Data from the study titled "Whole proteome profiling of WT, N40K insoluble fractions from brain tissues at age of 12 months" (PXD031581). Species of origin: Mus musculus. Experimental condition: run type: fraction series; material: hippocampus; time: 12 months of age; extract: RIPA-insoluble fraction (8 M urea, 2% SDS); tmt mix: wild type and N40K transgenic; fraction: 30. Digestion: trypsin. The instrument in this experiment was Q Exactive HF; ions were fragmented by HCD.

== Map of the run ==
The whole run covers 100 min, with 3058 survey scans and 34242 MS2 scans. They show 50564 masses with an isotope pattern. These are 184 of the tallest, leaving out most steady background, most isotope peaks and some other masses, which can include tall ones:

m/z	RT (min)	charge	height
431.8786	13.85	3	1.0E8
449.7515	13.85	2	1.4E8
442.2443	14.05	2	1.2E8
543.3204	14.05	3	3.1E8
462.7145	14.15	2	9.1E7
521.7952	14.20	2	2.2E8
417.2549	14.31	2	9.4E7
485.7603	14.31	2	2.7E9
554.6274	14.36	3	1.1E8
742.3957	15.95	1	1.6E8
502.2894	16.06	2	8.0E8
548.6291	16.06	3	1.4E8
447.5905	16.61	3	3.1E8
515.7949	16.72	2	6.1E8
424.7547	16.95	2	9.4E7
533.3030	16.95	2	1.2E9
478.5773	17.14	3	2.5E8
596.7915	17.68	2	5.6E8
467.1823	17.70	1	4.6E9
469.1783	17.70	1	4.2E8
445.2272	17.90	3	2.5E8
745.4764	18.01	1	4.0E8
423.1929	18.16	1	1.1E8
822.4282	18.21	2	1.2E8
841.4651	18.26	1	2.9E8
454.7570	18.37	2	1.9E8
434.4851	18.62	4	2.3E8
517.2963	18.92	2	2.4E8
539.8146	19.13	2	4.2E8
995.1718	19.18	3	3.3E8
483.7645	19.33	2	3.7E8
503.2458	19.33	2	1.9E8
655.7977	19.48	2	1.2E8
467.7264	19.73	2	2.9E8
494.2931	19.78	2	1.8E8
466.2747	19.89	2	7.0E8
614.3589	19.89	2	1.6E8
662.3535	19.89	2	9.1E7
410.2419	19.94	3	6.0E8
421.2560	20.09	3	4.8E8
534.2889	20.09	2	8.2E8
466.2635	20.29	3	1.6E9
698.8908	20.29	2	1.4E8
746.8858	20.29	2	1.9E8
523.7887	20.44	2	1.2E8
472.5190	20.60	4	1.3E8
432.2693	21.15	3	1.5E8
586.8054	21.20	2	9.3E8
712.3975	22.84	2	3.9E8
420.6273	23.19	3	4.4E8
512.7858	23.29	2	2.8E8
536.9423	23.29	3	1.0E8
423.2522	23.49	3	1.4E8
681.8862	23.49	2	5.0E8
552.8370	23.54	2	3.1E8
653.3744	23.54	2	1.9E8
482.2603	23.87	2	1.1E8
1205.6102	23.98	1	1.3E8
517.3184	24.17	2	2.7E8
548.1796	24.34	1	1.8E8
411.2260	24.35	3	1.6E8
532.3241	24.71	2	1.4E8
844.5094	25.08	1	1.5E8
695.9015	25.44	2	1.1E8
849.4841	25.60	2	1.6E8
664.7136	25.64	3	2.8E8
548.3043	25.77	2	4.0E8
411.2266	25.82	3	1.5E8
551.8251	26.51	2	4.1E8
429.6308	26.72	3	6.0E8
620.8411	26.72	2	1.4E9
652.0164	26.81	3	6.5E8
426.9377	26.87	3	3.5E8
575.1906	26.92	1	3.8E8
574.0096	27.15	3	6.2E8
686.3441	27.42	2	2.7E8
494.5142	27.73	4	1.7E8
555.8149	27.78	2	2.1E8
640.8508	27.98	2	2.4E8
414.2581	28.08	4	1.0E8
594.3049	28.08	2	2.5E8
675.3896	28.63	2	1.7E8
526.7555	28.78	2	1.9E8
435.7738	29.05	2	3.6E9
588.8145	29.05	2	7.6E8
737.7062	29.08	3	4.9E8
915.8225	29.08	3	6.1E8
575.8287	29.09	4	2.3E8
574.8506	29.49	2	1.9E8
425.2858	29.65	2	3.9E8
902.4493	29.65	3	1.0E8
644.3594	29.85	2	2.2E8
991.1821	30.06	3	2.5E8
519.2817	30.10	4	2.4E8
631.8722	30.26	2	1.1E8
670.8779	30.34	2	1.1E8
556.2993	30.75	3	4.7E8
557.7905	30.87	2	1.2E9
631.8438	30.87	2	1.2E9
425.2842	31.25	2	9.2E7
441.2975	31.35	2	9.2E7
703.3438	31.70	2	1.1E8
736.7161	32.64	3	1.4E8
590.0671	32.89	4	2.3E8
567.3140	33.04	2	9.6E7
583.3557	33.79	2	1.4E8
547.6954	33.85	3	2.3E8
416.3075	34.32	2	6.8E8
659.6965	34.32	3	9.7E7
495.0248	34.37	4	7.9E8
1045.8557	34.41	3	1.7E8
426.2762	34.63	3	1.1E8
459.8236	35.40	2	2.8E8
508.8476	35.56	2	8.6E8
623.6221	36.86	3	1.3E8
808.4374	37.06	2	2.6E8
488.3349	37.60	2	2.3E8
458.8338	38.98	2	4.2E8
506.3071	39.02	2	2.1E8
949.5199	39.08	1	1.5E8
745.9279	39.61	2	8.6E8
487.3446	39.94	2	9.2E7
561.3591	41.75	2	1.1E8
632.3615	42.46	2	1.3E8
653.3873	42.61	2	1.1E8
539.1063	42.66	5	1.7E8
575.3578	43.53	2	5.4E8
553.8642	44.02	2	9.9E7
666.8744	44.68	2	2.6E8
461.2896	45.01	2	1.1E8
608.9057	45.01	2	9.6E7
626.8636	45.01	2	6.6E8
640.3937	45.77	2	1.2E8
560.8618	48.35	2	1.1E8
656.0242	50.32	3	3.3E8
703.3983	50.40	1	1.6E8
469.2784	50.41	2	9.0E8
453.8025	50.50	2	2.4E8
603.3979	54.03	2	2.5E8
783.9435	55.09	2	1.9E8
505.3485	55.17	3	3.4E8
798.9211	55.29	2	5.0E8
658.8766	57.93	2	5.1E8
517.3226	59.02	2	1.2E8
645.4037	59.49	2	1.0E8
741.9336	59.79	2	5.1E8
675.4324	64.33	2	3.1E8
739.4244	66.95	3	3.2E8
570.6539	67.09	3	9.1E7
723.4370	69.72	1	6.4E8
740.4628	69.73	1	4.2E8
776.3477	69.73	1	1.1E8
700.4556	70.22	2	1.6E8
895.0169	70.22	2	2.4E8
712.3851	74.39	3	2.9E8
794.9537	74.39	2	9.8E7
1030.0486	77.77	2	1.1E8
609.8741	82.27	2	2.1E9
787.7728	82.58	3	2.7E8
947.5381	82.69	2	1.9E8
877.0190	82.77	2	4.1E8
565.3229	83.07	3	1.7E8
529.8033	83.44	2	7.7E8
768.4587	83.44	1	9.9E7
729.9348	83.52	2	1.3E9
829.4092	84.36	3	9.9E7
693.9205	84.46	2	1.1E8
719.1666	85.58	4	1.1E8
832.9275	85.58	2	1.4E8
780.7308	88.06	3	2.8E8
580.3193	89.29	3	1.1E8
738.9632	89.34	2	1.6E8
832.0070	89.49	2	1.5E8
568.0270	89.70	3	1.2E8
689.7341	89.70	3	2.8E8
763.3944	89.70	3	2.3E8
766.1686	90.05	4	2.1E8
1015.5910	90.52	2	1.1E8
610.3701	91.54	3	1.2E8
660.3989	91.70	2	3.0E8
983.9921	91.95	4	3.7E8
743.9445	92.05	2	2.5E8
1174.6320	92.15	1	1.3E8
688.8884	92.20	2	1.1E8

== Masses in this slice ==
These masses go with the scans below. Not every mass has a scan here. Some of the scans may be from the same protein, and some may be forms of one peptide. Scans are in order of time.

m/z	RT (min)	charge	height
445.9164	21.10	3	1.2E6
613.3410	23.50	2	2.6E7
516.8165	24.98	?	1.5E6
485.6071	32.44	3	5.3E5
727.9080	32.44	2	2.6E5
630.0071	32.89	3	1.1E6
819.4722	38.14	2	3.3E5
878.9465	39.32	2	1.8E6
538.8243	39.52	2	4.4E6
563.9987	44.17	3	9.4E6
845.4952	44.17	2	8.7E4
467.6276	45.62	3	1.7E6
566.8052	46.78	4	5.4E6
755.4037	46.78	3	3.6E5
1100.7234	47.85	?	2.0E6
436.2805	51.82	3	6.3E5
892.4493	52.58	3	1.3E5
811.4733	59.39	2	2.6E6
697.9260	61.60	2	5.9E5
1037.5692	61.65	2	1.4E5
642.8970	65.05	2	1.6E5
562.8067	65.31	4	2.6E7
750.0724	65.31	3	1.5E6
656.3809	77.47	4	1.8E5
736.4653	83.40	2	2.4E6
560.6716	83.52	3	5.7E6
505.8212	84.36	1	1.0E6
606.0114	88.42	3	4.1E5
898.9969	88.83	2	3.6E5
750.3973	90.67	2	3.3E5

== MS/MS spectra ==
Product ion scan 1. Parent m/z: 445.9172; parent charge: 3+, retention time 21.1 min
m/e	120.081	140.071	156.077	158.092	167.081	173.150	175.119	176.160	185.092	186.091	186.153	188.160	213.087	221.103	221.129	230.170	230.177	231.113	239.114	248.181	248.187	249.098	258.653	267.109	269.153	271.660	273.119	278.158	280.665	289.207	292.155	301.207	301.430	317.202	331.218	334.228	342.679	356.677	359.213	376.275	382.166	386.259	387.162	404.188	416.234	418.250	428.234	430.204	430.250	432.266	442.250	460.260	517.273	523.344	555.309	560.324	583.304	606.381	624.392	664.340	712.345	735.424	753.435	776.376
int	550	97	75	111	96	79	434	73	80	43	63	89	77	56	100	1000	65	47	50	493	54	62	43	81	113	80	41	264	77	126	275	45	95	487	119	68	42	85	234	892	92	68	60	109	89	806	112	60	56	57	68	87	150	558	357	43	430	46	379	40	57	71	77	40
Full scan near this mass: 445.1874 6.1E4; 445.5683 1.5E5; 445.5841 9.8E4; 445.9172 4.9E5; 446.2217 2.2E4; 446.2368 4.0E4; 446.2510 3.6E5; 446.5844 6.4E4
Leading candidate: (tmt)-SEHETFK(tmt) (99%)
Peak labels:
mz,ion
376.275,y1 +K(tmt)
523.344,y2 +F
624.392,y3 +T
753.435,y4 +E
317.202,b1 +(tmt)-S
583.304,b3 +EH
292.155,b3^2+
712.345,b4 +E
356.677,b4^2+
606.381,y3-H2O
735.424,y4-H2O
428.234,b2-H2O
289.207,a1
418.250,a2
555.309,a3
239.114,int(EH-CO)
249.098,int(EH-H2O)
267.109,int(EH)
120.081,immonium F
230.170,whole tag

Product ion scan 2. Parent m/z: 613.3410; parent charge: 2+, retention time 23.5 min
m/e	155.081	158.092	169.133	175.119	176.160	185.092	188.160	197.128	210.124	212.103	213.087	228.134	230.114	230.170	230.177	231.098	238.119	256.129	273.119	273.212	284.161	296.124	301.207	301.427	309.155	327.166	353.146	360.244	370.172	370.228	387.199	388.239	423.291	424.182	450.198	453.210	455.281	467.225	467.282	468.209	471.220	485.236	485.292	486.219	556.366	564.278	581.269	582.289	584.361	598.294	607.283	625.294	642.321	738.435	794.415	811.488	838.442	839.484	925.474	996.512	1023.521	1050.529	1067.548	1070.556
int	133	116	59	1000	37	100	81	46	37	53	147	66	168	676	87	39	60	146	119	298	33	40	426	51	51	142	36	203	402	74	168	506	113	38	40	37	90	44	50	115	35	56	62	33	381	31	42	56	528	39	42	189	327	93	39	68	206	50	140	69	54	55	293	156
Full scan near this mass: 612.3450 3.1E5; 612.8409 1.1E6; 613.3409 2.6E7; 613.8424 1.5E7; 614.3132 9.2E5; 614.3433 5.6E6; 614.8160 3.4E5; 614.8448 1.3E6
Leading candidate: (tmt)-ASPVPGTPDR (99%)
Peak labels:
mz,ion
175.119,y1 +R
387.199,y3 +PD
642.321,y6 +PGT
838.442,y8 +PV
925.474,y9 +S
301.207,b1 +(tmt)-A
388.239,b2 +S
485.292,b3 +P
584.361,b4 +V
738.435,b6 +PG
839.484,b7 +T
158.092,y1-NH3
273.119,y2-NH3
370.172,y3-NH3
471.220,y4-NH3
625.294,y6-NH3
370.228,b2-H2O
467.282,b3-H2O
273.212,a1
360.244,a2
556.366,a4
811.488,a7
155.081,int(PG)
169.133,int(PV-CO)
185.092,int(SP)
197.128,int(PV)
213.087,int(PD)
238.119,int(PGT-H2O)
256.129,int(PGT)
284.161,int(SPV)
468.209,int(PGTPD)
230.170,whole tag

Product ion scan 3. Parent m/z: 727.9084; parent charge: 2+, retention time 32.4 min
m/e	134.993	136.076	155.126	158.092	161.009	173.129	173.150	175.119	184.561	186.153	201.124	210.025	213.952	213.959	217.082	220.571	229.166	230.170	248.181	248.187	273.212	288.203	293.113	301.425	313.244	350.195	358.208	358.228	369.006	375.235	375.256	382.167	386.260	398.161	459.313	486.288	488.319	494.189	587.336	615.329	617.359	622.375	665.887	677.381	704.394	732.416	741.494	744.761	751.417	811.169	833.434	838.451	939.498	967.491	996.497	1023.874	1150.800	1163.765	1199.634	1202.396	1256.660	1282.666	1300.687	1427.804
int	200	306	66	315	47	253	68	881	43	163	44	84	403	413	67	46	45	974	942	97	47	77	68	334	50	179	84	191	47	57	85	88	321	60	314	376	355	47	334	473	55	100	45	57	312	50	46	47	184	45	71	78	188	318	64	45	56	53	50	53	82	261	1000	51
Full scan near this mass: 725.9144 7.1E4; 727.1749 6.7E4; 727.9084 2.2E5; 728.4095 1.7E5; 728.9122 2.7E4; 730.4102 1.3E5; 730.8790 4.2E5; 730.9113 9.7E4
Leading candidate: TK(tmt)YETEVSLR (99%)
Peak labels:
mz,ion
175.119,y1 +R
288.203,y2 +L
375.235,y3 +S
704.394,y6 +TEV
833.434,y7 +E
996.497,y8 +Y
677.381,y9^2+ +K(tmt)
459.313,b2 +TK(tmt)
622.375,b3 +Y
751.417,b4 +E
158.092,y1-NH3
358.208,y3-NH3
136.076,immonium Y
230.170,whole tag

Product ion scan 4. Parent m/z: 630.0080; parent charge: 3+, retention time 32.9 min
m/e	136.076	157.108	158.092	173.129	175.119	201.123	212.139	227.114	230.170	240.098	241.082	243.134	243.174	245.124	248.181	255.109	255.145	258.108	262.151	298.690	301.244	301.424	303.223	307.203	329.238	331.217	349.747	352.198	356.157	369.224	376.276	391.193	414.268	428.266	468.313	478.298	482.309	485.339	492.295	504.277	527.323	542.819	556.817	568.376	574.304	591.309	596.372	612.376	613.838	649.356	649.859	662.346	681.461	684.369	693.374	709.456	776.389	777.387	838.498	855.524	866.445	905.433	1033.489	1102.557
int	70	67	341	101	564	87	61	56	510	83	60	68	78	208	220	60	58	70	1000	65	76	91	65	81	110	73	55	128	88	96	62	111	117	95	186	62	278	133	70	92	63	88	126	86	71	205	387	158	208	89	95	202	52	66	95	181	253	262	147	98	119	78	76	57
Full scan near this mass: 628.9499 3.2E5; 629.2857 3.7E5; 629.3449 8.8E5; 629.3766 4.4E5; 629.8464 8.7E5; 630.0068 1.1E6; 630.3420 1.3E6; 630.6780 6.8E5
Leading candidate: (tmt)-VRQLEQENASLESR (99%)
Peak labels:
mz,ion
175.119,y1 +R
262.151,y2 +S
391.193,y3 +E
504.277,y4 +L
591.309,y5 +S
662.346,y6 +A
776.389,y7 +N
905.433,y8 +E
1033.489,y9 +Q
329.238,b1 +(tmt)-V
485.339,b2 +R
243.174,b2^2+
307.203,b3^2+ +Q
855.524,b5 +LE
428.266,b5^2+
492.295,b6^2+ +Q
556.817,b7^2+ +E
613.838,b8^2+ +N
649.356,b9^2+ +A
157.108,y1-H2O
158.092,y1-NH3
245.124,y2-NH3
468.313,b2-NH3
596.372,b3-NH3
298.690,b3-NH3^2+
709.456,b4-NH3
838.498,b5-NH3
301.244,a1
173.129,int(SL-CO)
201.123,int(SL)
240.098,int(EQ-H2O)
243.134,int(LE)
258.108,int(EQ)
230.170,whole tag
649.859,b9^2+ 13C

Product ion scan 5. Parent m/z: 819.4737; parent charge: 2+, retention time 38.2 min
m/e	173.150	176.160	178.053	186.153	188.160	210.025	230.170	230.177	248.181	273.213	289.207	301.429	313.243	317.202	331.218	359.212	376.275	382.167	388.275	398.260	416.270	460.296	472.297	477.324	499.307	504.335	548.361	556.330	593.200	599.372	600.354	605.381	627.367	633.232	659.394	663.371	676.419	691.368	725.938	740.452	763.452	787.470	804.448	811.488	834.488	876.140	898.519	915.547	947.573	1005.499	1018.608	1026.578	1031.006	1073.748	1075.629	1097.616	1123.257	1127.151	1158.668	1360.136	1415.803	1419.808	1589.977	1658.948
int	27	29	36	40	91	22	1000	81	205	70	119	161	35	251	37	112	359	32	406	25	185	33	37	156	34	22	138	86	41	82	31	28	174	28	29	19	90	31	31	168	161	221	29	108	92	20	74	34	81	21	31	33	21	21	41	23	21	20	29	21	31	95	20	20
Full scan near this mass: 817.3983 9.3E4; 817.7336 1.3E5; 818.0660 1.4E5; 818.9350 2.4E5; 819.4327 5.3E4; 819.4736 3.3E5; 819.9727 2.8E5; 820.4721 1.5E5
Leading candidate: (tmt)-SVM(ox)GALASQATK(tmt) (99%)
Peak labels:
mz,ion
376.275,y1 +K(tmt)
477.324,y2 +T
548.361,y3 +A
676.419,y4 +Q
763.452,y5 +S
834.488,y6 +A
947.573,y7 +L
1018.608,y8 +A
1075.629,y9 +G
317.202,b1 +(tmt)-S
416.270,b2 +V
691.368,b5 +M(ox)GA
804.448,b6 +L
460.296,y2-NH3
659.394,y4-NH3
1158.668,y10-CH4SO
398.260,b2-H2O
499.307,b3-CH4SO
556.330,b4-CH4SO
627.367,b5-CH4SO
740.452,b6-CH4SO
811.488,b7-CH4SO
898.519,b8-CH4SO
1026.578,b9-CH4SO
1097.616,b10-CH4SO
289.207,a1
388.275,a2
663.371,a5
787.470,p-CH4SO^2+
230.170,whole tag

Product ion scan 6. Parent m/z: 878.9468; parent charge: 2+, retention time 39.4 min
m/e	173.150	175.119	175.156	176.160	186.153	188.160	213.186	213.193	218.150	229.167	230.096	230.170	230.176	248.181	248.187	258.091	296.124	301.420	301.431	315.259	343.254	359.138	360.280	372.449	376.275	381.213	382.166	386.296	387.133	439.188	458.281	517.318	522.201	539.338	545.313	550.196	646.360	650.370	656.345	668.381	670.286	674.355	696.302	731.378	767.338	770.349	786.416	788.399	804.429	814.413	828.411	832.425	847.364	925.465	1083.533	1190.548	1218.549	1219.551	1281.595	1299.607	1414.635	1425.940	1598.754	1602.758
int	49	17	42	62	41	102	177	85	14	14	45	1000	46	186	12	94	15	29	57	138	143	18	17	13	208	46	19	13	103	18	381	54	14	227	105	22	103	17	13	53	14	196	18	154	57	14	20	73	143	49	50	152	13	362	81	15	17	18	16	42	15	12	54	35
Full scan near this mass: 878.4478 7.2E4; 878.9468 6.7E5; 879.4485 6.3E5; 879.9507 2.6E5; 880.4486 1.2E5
Leading candidate: (tmt)-LDSEGTPC(cam)EYK(tmt) (99%)
Peak labels:
mz,ion
376.275,y1 +K(tmt)
539.338,y2 +Y
668.381,y3 +E
828.411,y4 +C(cam)
925.465,y5 +P
1083.533,y7 +GT
1299.607,y9 +SE
1414.635,y10 +D
343.254,b1 +(tmt)-L
458.281,b2 +D
545.313,b3 +S
674.355,b4 +E
731.378,b5 +G
832.425,b6 +T
1218.549,b9 +PC(cam)E
650.370,y3-H2O
1281.595,y9-H2O
656.345,b4-H2O
814.413,b6-H2O
315.259,a1
517.318,a3
646.360,a4
804.429,a6
1190.548,a9
230.096,int(PC(cam)-CO)
258.091,int(PC(cam))
359.138,int(TPC(cam))
387.133,int(PC(cam)E)
550.196,int(PC(cam)EY)
230.170,whole tag
1219.551,b9 13C

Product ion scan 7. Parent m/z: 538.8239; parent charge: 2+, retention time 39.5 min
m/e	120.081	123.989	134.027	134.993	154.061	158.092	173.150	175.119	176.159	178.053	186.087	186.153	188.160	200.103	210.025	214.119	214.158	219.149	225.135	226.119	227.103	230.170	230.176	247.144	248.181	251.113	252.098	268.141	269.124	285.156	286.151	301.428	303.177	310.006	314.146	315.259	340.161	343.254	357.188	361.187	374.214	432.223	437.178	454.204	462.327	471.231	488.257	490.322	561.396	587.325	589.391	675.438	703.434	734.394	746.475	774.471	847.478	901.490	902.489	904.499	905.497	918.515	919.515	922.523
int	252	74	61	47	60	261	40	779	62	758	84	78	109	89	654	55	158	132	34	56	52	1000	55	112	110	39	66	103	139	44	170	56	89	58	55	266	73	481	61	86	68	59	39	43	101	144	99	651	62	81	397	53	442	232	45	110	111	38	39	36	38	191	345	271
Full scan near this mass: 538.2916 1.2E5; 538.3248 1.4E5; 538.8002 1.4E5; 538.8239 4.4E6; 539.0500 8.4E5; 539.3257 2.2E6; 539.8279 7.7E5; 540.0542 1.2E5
Leading candidate: (tmt)-LFVNAQR (99%)
Peak labels:
mz,ion
175.119,y1 +R
303.177,y2 +Q
374.214,y3 +A
488.257,y4 +N
587.325,y5 +V
734.394,y6 +F
343.254,b1 +(tmt)-L
490.322,b2 +F
589.391,b3 +V
703.434,b4 +N
774.471,b5 +A
158.092,y1-NH3
286.151,y2-NH3
357.188,y3-NH3
471.231,y4-NH3
315.259,a1
462.327,a2
561.396,a3
675.438,a4
746.475,a5
186.087,int(NA)
200.103,int(AQ)
214.119,int(VN)
219.149,int(FV-CO)
247.144,int(FV)
285.156,int(VNA)
314.146,int(NAQ)
361.187,int(FVN)
432.223,int(FVNA)
120.081,immonium F
230.170,whole tag

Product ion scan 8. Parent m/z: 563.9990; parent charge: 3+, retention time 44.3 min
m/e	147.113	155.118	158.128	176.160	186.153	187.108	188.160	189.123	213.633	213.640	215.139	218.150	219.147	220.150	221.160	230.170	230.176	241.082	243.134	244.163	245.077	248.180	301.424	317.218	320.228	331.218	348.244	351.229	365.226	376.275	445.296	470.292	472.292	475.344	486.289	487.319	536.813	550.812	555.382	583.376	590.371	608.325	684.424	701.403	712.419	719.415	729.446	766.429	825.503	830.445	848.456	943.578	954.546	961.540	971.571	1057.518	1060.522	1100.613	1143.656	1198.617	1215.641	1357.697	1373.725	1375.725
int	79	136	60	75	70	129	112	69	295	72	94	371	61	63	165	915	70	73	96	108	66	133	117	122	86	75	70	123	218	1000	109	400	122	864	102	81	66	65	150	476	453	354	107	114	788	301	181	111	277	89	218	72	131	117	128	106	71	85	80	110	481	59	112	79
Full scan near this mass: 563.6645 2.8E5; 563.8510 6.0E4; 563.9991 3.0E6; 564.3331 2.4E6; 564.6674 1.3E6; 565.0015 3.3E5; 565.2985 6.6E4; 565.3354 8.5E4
Leading candidate: (tmt)-TRLELEEDVK(tmt) (99%)
Peak labels:
mz,ion
376.275,y1 +K(tmt)
475.344,y2 +V
590.371,y3 +D
719.415,y4 +E
848.456,y5 +E
961.540,y6 +L
331.218,b1 +(tmt)-T
487.319,b2 +R
244.163,b2^2+
729.446,b4 +LE
365.226,b4^2+
971.571,b6 +LE
486.289,b6^2+
1100.613,b7 +E
550.812,b7^2+
1215.641,b8 +D
608.325,b8^2+
701.403,y4-H2O
830.445,y5-H2O
470.292,b2-NH3
583.376,b3-NH3
712.419,b4-NH3
825.503,b5-NH3
954.546,b6-NH3
1198.617,b8-NH3
943.578,a6
215.139,int(LE-CO)
243.134,int(LE)
245.077,int(ED)
230.170,whole tag

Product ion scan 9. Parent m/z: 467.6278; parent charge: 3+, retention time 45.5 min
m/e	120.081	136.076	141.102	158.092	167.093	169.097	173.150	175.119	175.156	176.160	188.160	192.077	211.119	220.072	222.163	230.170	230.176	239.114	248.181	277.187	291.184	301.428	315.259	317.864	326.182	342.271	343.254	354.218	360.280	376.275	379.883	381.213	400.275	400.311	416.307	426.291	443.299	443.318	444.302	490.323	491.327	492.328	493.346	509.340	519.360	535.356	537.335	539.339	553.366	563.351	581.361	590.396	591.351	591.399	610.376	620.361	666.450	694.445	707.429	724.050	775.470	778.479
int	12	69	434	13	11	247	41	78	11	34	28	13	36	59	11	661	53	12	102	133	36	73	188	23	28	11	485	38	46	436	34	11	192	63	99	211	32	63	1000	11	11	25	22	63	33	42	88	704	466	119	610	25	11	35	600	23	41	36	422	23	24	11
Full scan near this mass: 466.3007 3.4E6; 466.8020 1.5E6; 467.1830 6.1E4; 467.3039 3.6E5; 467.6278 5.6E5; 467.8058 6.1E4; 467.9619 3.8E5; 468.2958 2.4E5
Leading candidate: (tmt)-LTHIPAYK(tmt) (99%)
Peak labels:
mz,ion
376.275,y1 +K(tmt)
539.339,y2 +Y
610.376,y3 +A
707.429,y4 +P
354.218,y4^2+
343.254,b1 +(tmt)-L
444.302,b2 +T
581.361,b3 +H
291.184,b3^2+
694.445,b4 +I
426.291,b2-H2O
563.351,b3-H2O
315.259,a1
416.307,a2
553.366,a3
666.450,a4
141.102,int(PA-CO)
169.097,int(PA)
211.119,int(TH-CO)
239.114,int(TH)
136.076,immonium Y
230.170,whole tag

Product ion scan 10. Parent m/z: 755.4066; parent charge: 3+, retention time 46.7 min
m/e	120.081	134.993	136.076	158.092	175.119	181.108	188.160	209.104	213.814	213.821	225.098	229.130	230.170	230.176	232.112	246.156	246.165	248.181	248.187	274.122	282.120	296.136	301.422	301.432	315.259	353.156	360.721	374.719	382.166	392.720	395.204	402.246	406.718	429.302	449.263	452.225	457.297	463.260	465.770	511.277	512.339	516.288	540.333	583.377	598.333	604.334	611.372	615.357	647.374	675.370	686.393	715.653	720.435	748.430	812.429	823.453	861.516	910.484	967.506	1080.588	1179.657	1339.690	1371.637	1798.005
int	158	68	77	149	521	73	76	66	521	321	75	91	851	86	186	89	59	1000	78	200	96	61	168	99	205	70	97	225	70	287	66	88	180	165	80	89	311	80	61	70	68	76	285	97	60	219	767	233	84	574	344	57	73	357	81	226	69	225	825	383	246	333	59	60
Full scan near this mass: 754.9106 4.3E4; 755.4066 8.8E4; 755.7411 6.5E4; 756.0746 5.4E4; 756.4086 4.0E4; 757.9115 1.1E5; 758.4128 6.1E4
Leading candidate: (tmt)-INM(ox)AHLC(cam)VIGSHAVNGVAR (99%)
Peak labels:
mz,ion
175.119,y1 +R
246.156,y2 +A
402.246,y4 +GV
516.288,y5 +N
615.357,y6 +V
686.393,y7 +A
823.453,y8 +H
910.484,y9 +S
967.506,y10 +G
1080.588,y11 +I
1179.657,y12 +V
1339.690,y13 +C(cam)
457.297,b2 +(tmt)-IN
604.334,b3 +M(ox)
675.370,b4 +A
812.429,b5 +H
406.718,b5^2+
463.260,b6^2+ +L
158.092,y1-NH3
229.130,y2-NH3
598.333,y6-NH3
540.333,b3-CH4SO
611.372,b4-CH4SO
748.430,b5-CH4SO
861.516,b6-CH4SO
315.259,a1
429.302,a2
647.374,a4
181.108,int(AH-CO)
209.104,int(AH)
225.098,int(SH)
274.122,int(LC(cam))
282.120,int(GSH)
296.136,int(SHA)
353.156,int(GSHA)
395.204,int(IGSH)
230.170,whole tag

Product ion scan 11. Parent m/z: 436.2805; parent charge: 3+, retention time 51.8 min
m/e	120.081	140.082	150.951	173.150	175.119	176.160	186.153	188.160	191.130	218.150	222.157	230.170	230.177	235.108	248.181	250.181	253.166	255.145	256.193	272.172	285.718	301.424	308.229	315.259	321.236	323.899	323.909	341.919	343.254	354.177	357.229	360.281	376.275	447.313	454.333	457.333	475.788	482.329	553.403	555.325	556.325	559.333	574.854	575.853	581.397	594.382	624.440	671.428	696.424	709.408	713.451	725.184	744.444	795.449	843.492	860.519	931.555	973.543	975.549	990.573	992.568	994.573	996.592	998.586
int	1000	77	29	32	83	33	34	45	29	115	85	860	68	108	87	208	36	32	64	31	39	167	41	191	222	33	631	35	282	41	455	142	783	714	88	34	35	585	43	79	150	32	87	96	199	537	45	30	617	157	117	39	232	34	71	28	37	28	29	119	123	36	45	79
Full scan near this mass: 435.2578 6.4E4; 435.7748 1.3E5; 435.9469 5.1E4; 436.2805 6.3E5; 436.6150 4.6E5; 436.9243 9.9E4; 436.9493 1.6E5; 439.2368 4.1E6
Leading candidate: (tmt)-LRVDFAK(tmt) (99%)
Peak labels:
mz,ion
376.275,y1 +K(tmt)
447.313,y2 +A
594.382,y3 +F
709.408,y4 +D
343.254,b1 +(tmt)-L
250.181,b2^2+ +R
713.451,b4 +VD
357.229,b4^2+
860.519,b5 +F
931.555,b6 +A
482.329,b2-NH3
581.397,b3-NH3
696.424,b4-NH3
843.492,b5-NH3
315.259,a1
120.081,immonium F
230.170,whole tag

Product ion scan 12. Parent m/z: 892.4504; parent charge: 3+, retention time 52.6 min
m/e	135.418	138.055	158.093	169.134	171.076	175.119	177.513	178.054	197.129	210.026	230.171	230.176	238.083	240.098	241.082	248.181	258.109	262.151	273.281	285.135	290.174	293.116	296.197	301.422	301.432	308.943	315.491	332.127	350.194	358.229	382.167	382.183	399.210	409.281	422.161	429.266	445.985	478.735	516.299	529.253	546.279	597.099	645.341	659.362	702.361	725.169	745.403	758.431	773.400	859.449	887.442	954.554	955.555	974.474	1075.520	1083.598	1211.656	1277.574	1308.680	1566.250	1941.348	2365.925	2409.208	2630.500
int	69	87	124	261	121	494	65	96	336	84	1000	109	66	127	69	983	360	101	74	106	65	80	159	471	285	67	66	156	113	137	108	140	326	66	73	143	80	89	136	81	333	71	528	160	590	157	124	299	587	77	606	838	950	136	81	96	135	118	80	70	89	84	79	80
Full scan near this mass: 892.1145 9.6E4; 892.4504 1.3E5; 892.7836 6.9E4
Leading candidate: (tmt)-QASEGANSTSDSVQEPVVLFHSR as its M+1 isotope (99%)
Peak labels:
mz,ion
175.119,y1 +R
262.151,y2 +S
399.210,y3 +H
546.279,y4 +F
659.362,y5 +L
758.431,y6 +V
954.554,y8 +PV
1083.598,y9 +E
1211.656,y10 +Q
358.229,b1 +(tmt)-Q
429.266,b2 +A
516.299,b3 +S
645.341,b4 +E
702.361,b5 +G
773.400,b6 +A
887.442,b7 +N
974.474,b8 +S
1075.520,b9 +T
1277.574,b11 +SD
158.093,y1-NH3
382.183,y3-NH3
529.253,y4-NH3
745.403,a6
859.449,a7
169.134,int(PV-CO)
197.129,int(PV)
240.098,int(QE-H2O)
258.109,int(QE)
285.135,int(FH)
296.197,int(PVV)
409.281,int(PVVL)
230.171,whole tag
955.555,y8 13C

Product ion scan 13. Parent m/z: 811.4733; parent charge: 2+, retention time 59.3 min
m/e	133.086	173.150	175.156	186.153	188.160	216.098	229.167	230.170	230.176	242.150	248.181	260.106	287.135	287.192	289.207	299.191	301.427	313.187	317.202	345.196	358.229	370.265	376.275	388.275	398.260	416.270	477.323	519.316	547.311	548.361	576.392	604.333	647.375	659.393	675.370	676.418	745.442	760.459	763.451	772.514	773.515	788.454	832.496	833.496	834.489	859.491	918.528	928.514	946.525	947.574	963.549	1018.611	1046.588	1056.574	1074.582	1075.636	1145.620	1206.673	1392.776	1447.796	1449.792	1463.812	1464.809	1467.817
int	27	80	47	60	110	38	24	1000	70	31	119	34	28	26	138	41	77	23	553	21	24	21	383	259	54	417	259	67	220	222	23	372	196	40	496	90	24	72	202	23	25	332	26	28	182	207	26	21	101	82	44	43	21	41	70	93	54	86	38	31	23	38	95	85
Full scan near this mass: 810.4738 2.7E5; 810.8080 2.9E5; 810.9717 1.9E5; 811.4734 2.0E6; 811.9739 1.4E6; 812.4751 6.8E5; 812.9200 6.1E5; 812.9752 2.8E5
Relative to scan 5, the neutral mass is about 16.00 Da lighter. Recurring here: that scan's y2, y3, y4, y5, y6, y7, y8 and y9. Moved by the same mass: scan 5's b5 to 675.370, b6 to 788.454.
Leading candidate: (tmt)-SVMGALASQATK(tmt) (99%)
Peak labels:
mz,ion
376.275,y1 +K(tmt)
477.323,y2 +T
548.361,y3 +A
676.418,y4 +Q
763.451,y5 +S
834.489,y6 +A
947.574,y7 +L
1018.611,y8 +A
1075.636,y9 +G
1206.673,y10 +M
317.202,b1 +(tmt)-S
416.270,b2 +V
547.311,b3 +M
604.333,b4 +G
675.370,b5 +A
788.454,b6 +L
859.491,b7 +A
946.525,b8 +S
1074.582,b9 +Q
1145.620,b10 +A
659.393,y4-NH3
745.442,y5-H2O
398.260,b2-H2O
928.514,b8-H2O
1056.574,b9-H2O
289.207,a1
388.275,a2
519.316,a3
647.375,a5
760.459,a6
918.528,a8
1046.588,a9
216.098,int(SQ)
242.150,int(GAL)
260.106,int(MGA)
287.135,int(ASQ)
313.187,int(GALA)
230.170,whole tag

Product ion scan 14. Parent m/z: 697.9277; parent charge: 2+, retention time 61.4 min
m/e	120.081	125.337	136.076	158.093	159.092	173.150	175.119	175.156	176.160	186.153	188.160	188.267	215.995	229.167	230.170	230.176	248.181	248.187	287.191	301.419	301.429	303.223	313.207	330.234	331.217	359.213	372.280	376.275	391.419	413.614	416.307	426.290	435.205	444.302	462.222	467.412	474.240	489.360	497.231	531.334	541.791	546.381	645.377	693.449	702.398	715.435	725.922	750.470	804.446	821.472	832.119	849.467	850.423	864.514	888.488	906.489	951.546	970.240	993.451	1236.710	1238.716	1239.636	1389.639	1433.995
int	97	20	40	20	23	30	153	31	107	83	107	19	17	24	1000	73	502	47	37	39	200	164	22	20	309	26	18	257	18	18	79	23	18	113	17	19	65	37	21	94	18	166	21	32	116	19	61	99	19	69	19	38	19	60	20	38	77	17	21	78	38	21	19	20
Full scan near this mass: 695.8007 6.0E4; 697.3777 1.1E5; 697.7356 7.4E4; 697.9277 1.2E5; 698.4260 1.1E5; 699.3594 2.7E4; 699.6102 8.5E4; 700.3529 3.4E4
Leading candidate: (tmt)-TISNGFGLK(tmt) (99%)
Peak labels:
mz,ion
376.275,y1 +K(tmt)
489.360,y2 +L
546.381,y3 +G
693.449,y4 +F
750.470,y5 +G
864.514,y6 +N
951.546,y7 +S
331.217,b1 +(tmt)-T
444.302,b2 +I
531.334,b3 +S
645.377,b4 +N
702.398,b5 +G
849.467,b6 +F
906.489,b7 +G
426.290,b2-H2O
303.223,a1
416.307,a2
821.472,a6
120.081,immonium F
230.170,whole tag

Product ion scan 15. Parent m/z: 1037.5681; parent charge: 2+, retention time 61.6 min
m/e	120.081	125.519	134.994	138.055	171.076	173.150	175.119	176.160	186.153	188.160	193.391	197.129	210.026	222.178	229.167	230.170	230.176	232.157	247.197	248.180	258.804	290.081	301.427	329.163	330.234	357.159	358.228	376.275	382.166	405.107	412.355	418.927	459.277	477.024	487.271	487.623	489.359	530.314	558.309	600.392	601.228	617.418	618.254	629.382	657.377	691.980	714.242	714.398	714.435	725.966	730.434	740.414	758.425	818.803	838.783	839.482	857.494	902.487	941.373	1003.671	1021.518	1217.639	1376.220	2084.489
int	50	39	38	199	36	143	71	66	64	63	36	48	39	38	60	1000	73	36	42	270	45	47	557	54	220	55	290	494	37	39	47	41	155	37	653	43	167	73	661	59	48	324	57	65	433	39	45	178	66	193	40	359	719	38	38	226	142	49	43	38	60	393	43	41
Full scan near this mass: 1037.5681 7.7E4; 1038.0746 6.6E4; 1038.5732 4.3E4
Leading candidate: (tmt)-QEAVTVPVC(cam)EDQLK(tmt) (99%)
Peak labels:
mz,ion
376.275,y1 +K(tmt)
489.359,y2 +L
617.418,y3 +Q
1021.518,y6 +C(cam)ED
1217.639,y8 +PV
358.228,b1 +(tmt)-Q
487.271,b2 +E
558.309,b3 +A
657.377,b4 +V
758.425,b5 +T
857.494,b6 +V
600.392,y3-NH3
714.435,y4-H2O
740.414,b5-H2O
839.482,b6-H2O
330.234,a1
459.277,a2
530.314,a3
629.382,a4
730.434,a5
197.129,int(VP)
290.081,int(C(cam)E)
357.159,int(PVC(cam))
405.107,int(C(cam)ED)
601.228,int(PVC(cam)ED)
230.170,whole tag

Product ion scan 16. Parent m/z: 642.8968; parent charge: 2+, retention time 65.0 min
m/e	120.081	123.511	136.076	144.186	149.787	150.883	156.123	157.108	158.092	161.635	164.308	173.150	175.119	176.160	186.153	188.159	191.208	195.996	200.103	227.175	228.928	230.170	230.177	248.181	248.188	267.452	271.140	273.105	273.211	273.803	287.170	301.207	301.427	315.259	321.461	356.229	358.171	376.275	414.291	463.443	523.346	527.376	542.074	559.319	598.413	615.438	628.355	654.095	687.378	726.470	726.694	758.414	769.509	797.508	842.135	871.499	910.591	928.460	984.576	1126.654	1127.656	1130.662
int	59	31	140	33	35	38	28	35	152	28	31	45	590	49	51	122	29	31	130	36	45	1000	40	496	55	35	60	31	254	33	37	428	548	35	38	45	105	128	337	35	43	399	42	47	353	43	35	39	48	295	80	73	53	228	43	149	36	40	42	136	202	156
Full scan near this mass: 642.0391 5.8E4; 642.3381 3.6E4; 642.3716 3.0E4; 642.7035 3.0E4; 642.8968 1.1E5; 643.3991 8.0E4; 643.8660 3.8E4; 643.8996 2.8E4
Leading candidate: (tmt)-ALLAQAIAER (99%)
Peak labels:
mz,ion
175.119,y1 +R
559.319,y5
687.378,y6 +Q
758.414,y7 +A
871.499,y8 +L
984.576,y9 +L
301.207,b1 +(tmt)-A
414.291,b2 +L
527.376,b3 +L
598.413,b4 +A
726.470,b5 +Q
797.508,b6 +A
910.591,b7 +I
157.108,y1-H2O
158.092,y1-NH3
358.171,y3-NH3
273.211,a1
769.509,a6
200.103,int(AQ)
227.175,int(LL)
271.140,int(AQA)
230.170,whole tag

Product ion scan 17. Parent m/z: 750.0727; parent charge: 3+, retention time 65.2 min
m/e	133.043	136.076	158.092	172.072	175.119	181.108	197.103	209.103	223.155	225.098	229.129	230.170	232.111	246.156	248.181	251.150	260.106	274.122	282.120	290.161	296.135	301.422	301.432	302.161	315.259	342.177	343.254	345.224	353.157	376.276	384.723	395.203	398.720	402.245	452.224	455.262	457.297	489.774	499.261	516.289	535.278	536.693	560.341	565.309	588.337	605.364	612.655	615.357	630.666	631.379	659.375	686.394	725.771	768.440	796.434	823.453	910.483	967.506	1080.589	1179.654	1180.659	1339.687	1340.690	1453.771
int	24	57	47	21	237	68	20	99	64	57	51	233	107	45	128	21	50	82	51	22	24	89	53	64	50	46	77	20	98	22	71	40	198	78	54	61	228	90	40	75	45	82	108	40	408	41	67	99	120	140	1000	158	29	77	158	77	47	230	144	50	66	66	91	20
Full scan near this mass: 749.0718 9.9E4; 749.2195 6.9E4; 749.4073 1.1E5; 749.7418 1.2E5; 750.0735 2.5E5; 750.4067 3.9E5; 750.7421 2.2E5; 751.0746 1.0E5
Against scan 10, the neutral mass is about 16.00 Da lighter. The peaks in common include scan 10's y6, y7, y8, y9, y10, y11, y12 and y13. Moved by the same mass, divided by the ion's charge: scan 10's b3 to 588.337, b4 to 659.375, b5 to 796.434, b5^2+ to 398.720, b6^2+ to 455.262.
Leading candidate: (tmt)-INMAHLC(cam)VIGSHAVNGVAR (99%)
Peak labels:
mz,ion
175.119,y1 +R
246.156,y2 +A
345.224,y3 +V
402.245,y4 +G
516.289,y5 +N
615.357,y6 +V
686.394,y7 +A
823.453,y8 +H
910.483,y9 +S
967.506,y10 +G
1080.589,y11 +I
1179.654,y12 +V
1339.687,y13 +C(cam)
343.254,b1 +(tmt)-I
457.297,b2 +N
588.337,b3 +M
659.375,b4 +A
796.434,b5 +H
398.720,b5^2+
455.262,b6^2+ +L
535.278,b7^2+ +C(cam)
158.092,y1-NH3
229.129,y2-NH3
499.261,y5-NH3
315.259,a1
560.341,a3
631.379,a4
768.440,a5
172.072,int(NG)
181.108,int(AH-CO)
197.103,int(SH-CO)
209.103,int(AH)
223.155,int(HL-CO)
225.098,int(SH)
232.111,int(C(cam)V-CO)
251.150,int(HL)
260.106,int(C(cam)V)
274.122,int(LC(cam))
282.120,int(GSH)
296.135,int(SHA)
342.177,int(AVNG)
353.157,int(GSHA)
395.203,int(IGSH)
133.043,immonium C(cam)
230.170,whole tag
1180.659,y12 13C
1340.690,y13 13C

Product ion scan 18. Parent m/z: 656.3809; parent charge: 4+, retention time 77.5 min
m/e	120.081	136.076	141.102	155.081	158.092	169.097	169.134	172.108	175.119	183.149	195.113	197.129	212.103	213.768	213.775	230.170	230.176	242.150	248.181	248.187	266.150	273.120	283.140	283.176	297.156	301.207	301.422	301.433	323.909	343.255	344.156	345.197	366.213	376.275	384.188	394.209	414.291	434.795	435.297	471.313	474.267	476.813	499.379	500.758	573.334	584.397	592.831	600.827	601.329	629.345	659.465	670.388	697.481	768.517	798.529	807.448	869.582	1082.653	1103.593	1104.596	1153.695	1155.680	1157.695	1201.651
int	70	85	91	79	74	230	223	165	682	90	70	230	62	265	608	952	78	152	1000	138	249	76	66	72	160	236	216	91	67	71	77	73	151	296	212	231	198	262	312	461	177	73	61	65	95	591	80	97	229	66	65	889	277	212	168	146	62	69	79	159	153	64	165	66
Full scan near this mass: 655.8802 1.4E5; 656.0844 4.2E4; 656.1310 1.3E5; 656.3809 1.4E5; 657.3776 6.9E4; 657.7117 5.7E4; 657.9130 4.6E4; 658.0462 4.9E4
Leading candidate: (tmt)-IQLIAM(ox)QPIPAPPAQHPVLADR as its M+1 isotope (70%) / (tmt)-IQLIAMQPIP(ox)APPAQHPVLADR as its M+1 isotope (15%) / (tmt)-IQLIAMQP(ox)IPAPPAQHPVLADR as its M+1 isotope (10%)
Localization is not certain.
Peak labels for the leading candidate:
mz,ion
175.119,y1 +R
474.267,y4 +LAD
573.334,y5 +V
670.388,y6 +P
807.448,y7 +H
1103.593,y10 +PAQ
600.827,y11^2+ +P
343.255,b1 +(tmt)-I
471.313,b2 +Q
584.397,b3 +L
697.481,b4 +I
768.517,b5 +A
158.092,y1-NH3
273.120,y2-NH3
344.156,y3-NH3
266.150,int(PAP)
297.156,int(PAQ)
394.209,int(PPAQ)
230.170,whole tag
601.329,y11^2+ 13C
1104.596,y10 13C

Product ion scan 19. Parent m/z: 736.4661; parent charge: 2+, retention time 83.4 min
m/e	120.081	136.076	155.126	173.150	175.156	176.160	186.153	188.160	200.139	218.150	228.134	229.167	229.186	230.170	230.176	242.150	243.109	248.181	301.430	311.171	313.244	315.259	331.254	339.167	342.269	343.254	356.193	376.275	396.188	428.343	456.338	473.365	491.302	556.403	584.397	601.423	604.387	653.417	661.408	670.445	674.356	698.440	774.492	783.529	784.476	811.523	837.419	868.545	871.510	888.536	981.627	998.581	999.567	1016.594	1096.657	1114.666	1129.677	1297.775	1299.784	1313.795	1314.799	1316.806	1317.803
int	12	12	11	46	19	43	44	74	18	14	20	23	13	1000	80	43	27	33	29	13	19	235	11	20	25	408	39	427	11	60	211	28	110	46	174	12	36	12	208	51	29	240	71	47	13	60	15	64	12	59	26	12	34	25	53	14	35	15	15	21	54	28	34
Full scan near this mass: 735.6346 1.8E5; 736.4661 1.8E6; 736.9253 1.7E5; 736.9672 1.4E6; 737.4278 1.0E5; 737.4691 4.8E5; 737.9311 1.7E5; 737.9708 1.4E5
Leading candidate: (tmt)-LLQNIGIDK(tmt) (99%)
Peak labels:
mz,ion
376.275,y1 +K(tmt)
491.302,y2 +D
604.387,y3 +I
661.408,y4 +G
774.492,y5 +I
888.536,y6 +N
1016.594,y7 +Q
1129.677,y8 +L
343.254,b1 +(tmt)-L
456.338,b2 +L
584.397,b3 +Q
698.440,b4 +N
811.523,b5 +I
868.545,b6 +G
981.627,b7 +I
1096.657,b8 +D
871.510,y6-NH3
998.581,y7-H2O
999.567,y7-NH3
315.259,a1
428.343,a2
556.403,a3
670.445,a4
783.529,a5
200.139,int(NI-CO)
228.134,int(NI)
242.150,int(LQ)
243.109,int(QN)
356.193,int(LQN)
230.170,whole tag

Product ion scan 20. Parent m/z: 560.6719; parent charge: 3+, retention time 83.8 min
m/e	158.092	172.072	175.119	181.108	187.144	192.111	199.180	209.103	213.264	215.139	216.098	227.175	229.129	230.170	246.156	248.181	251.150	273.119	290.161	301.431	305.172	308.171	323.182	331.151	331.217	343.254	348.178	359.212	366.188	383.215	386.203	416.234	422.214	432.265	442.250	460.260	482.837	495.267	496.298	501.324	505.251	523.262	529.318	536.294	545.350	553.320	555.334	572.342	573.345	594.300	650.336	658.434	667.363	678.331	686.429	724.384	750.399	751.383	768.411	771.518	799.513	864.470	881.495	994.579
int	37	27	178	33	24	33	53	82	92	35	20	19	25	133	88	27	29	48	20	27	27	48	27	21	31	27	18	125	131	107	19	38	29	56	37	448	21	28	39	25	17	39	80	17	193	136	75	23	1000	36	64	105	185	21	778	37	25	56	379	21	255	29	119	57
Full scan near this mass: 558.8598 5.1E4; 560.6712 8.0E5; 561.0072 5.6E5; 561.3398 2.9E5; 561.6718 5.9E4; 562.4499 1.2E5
Leading candidate: (tmt)-ETLILITNGLHAR (99%)
Peak labels:
mz,ion
175.119,y1 +R
246.156,y2 +A
383.215,y3 +H
192.111,y3^2+
496.298,y4 +L
553.320,y5 +G
667.363,y6 +N
768.411,y7 +T
881.495,y8 +I
994.579,y9 +L
359.212,b1 +(tmt)-E
460.260,b2 +T
573.345,b3 +L
686.429,b4 +I
799.513,b5 +L
158.092,y1-NH3
229.129,y2-NH3
366.188,y3-NH3
536.294,y5-NH3
650.336,y6-NH3
750.399,y7-H2O
751.383,y7-NH3
864.470,y8-NH3
442.250,b2-H2O
555.334,b3-H2O
331.217,a1
432.265,a2
545.350,a3
658.434,a4
771.518,a5
172.072,int(NG)
181.108,int(HA-CO)
187.144,int(TL-CO)
199.180,int(LI-CO)
209.103,int(HA)
215.139,int(TL)
216.098,int(TN)
227.175,int(LI)
251.150,int(LH)
273.119,int(TNG)
308.171,int(GLH)
386.203,int(ITNG)
422.214,int(NGLH)
230.170,whole tag

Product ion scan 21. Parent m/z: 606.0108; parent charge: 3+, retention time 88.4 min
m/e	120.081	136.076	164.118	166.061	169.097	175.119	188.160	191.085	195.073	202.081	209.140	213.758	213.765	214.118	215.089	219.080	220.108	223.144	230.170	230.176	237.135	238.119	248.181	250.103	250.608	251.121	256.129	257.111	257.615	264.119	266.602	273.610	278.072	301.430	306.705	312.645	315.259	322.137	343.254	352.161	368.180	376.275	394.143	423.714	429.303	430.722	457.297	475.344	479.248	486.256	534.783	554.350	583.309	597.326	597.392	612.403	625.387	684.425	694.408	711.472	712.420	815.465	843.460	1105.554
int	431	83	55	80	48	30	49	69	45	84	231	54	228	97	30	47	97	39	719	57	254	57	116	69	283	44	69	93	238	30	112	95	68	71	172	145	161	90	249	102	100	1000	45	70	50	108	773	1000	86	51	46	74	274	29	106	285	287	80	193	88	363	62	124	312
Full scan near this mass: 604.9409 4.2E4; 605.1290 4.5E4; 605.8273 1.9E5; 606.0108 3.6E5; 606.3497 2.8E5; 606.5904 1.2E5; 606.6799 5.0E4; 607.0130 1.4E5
Leading candidate: (tmt)-INPASMFDVHVK(tmt) (99%)
Peak labels:
mz,ion
376.275,y1 +K(tmt)
475.344,y2 +V
612.403,y3 +H
306.705,y3^2+
711.472,y4 +V
343.254,b1 +(tmt)-I
457.297,b2 +N
554.350,b3 +P
625.387,b4 +A
712.420,b5 +S
843.460,b6 +M
1105.554,b8 +FD
694.408,b5-H2O
315.259,a1
429.303,a2
597.392,a4
684.425,a5
815.465,a6
169.097,int(PA)
191.085,int(SM-CO)
209.140,int(VH-CO)
219.080,int(SM)
237.135,int(VH)
238.119,int(PAS-H2O)
256.129,int(PAS)
352.161,int(DVH)
394.143,int(MFD)
120.081,immonium F
230.170,whole tag

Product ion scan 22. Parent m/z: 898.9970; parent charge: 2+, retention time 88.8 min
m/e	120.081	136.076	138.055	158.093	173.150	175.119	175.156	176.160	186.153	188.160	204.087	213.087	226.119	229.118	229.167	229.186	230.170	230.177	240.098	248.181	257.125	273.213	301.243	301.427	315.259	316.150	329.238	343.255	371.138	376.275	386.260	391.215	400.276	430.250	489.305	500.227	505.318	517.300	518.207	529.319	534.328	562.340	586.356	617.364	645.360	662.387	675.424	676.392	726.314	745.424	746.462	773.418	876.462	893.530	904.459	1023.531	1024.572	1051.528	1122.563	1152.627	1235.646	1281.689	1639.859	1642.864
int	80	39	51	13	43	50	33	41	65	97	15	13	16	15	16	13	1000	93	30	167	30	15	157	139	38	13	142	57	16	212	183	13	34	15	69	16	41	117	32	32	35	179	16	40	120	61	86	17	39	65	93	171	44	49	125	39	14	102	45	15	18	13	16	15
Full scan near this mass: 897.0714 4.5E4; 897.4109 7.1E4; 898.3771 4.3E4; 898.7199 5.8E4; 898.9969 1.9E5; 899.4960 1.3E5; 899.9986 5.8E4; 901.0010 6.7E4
Leading candidate: (tmt)-VGMQQMFALGEK(tmt) (99%)
Peak labels:
mz,ion
376.275,y1 +K(tmt)
505.318,y2 +E
562.340,y3 +G
675.424,y4 +L
746.462,y5 +A
893.530,y6 +F
1024.572,y7 +M
1152.627,y8 +Q
329.238,b1 +(tmt)-V
386.260,b2 +G
517.300,b3 +M
645.360,b4 +Q
773.418,b5 +Q
904.459,b6 +M
1051.528,b7 +F
1122.563,b8 +A
1235.646,b9 +L
301.243,a1
489.305,a3
617.364,a4
745.424,a5
876.462,a6
1023.531,a7
257.125,int(QQ)
120.081,immonium F
230.170,whole tag

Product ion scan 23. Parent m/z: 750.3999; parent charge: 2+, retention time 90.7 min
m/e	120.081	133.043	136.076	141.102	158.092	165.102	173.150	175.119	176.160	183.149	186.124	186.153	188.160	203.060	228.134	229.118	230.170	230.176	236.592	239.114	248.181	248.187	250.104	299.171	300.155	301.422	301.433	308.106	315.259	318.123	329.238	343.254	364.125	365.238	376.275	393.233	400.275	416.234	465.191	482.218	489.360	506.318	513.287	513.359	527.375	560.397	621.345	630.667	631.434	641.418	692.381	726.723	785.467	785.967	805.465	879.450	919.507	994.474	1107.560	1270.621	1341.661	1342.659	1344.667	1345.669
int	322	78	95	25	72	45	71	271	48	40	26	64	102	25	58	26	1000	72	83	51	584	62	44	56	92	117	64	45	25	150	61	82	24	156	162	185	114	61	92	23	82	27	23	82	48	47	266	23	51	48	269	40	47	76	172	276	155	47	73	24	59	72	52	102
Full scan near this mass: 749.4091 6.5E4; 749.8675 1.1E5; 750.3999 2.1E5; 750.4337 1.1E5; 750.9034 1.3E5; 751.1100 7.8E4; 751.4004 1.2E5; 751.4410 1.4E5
Leading candidate: (tmt)-YLDALNVFC(cam)R (99%)
Peak labels:
mz,ion
175.119,y1 +R
482.218,y3 +FC(cam)
879.450,y7
994.474,y8 +D
1107.560,y9 +L
393.233,b1 +(tmt)-Y
506.318,b2 +L
621.345,b3 +D
692.381,b4 +A
805.465,b5 +L
919.507,b6 +N
158.092,y1-NH3
318.123,y2-NH3
465.191,y3-NH3
365.238,a1
299.171,int(ALN)
300.155,int(LDA)
120.081,immonium F
133.043,immonium C(cam)
136.076,immonium Y
230.170,whole tag

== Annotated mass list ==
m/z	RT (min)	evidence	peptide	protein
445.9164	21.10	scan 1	(tmt)-SEHETFK(tmt)	Sipa1l2
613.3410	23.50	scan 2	(tmt)-ASPVPGTPDR	Sipa1l2
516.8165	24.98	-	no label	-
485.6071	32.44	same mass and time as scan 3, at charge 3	TK(tmt)YETEVSLR	Krt35 (or a close relative), a contaminant
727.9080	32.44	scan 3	TK(tmt)YETEVSLR	Krt35 (or a close relative), a contaminant
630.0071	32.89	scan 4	(tmt)-VRQLEQENASLESR	Krt35 (or a close relative), a contaminant
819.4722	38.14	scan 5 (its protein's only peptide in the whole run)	(tmt)-SVM(ox)GALASQATK(tmt)	Psmd4 (rests on one peptide)
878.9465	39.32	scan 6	(tmt)-LDSEGTPC(cam)EYK(tmt)	Sipa1l2
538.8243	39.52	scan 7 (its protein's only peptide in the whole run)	(tmt)-LFVNAQR	Rab3gap1 (rests on one peptide)
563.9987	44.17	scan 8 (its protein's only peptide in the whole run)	(tmt)-TRLELEEDVK(tmt)	Itm2c (rests on one peptide)
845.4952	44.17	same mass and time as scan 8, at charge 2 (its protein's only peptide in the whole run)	(tmt)-TRLELEEDVK(tmt)	Itm2c (rests on one peptide)
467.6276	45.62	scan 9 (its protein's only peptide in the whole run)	(tmt)-LTHIPAYK(tmt)	Zer1 (rests on one peptide)
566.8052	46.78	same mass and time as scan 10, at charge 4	(tmt)-INM(ox)AHLC(cam)VIGSHAVNGVAR	Pygb
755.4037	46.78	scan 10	(tmt)-INM(ox)AHLC(cam)VIGSHAVNGVAR	Pygb
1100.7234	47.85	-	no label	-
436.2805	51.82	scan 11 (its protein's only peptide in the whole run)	(tmt)-LRVDFAK(tmt)	Rbm15b (rests on one peptide)
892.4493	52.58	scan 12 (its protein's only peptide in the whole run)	(tmt)-QASEGANSTSDSVQEPVVLFHSR as its M+1 isotope	Spen (rests on one peptide)
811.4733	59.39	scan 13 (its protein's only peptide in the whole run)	(tmt)-SVMGALASQATK(tmt)	Psmd4 (rests on one peptide)
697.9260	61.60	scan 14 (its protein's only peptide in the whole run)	(tmt)-TISNGFGLK(tmt)	Raf1 (rests on one peptide)
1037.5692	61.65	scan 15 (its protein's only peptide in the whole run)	(tmt)-QEAVTVPVC(cam)EDQLK(tmt)	Smg1 (rests on one peptide)
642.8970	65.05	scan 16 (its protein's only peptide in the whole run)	(tmt)-ALLAQAIAER	Gorab (rests on one peptide)
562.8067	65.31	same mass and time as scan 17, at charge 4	(tmt)-INMAHLC(cam)VIGSHAVNGVAR	Pygb
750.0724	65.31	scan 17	(tmt)-INMAHLC(cam)VIGSHAVNGVAR	Pygb
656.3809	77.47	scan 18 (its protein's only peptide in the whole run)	(tmt)-IQLIAM(ox)QPIPAPPAQHPVLADR as its M+1 isotope (site uncertain)	Kiaa1549 (rests on one peptide)
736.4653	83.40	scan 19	(tmt)-LLQNIGIDK(tmt)	Slc39a6
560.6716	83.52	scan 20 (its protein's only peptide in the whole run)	(tmt)-ETLILITNGLHAR	Hapln2 (rests on one peptide)
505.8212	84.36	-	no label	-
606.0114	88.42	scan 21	(tmt)-INPASMFDVHVK(tmt)	Pygb
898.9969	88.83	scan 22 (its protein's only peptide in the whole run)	(tmt)-VGMQQMFALGEK(tmt)	Acp6 (rests on one peptide)
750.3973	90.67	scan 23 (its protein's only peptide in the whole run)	(tmt)-YLDALNVFC(cam)R	Garre1 (rests on one peptide)

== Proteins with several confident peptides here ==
- Scans 1, 2 and 6: 3 peptides of Signal-induced proliferation-associated 1-like protein 2 (Sipa1l2, Q80TE4). These scans cover residues 301-307, 1048-1058 and 1081-1090 of its 1722 residues.
- Scans 3 and 4: 2 peptides of Keratin, type I cuticular Ha5 (Krt35, Q497I4), a common contaminant. These scans cover residues 115-128 and 184-193 of its 455 residues.
- Scans 10, 17 and 21: 2 peptides of Glycogen phosphorylase, brain form (Pygb, Q8CI94). These scans cover residues 440-458 and 558-569 of its 843 residues.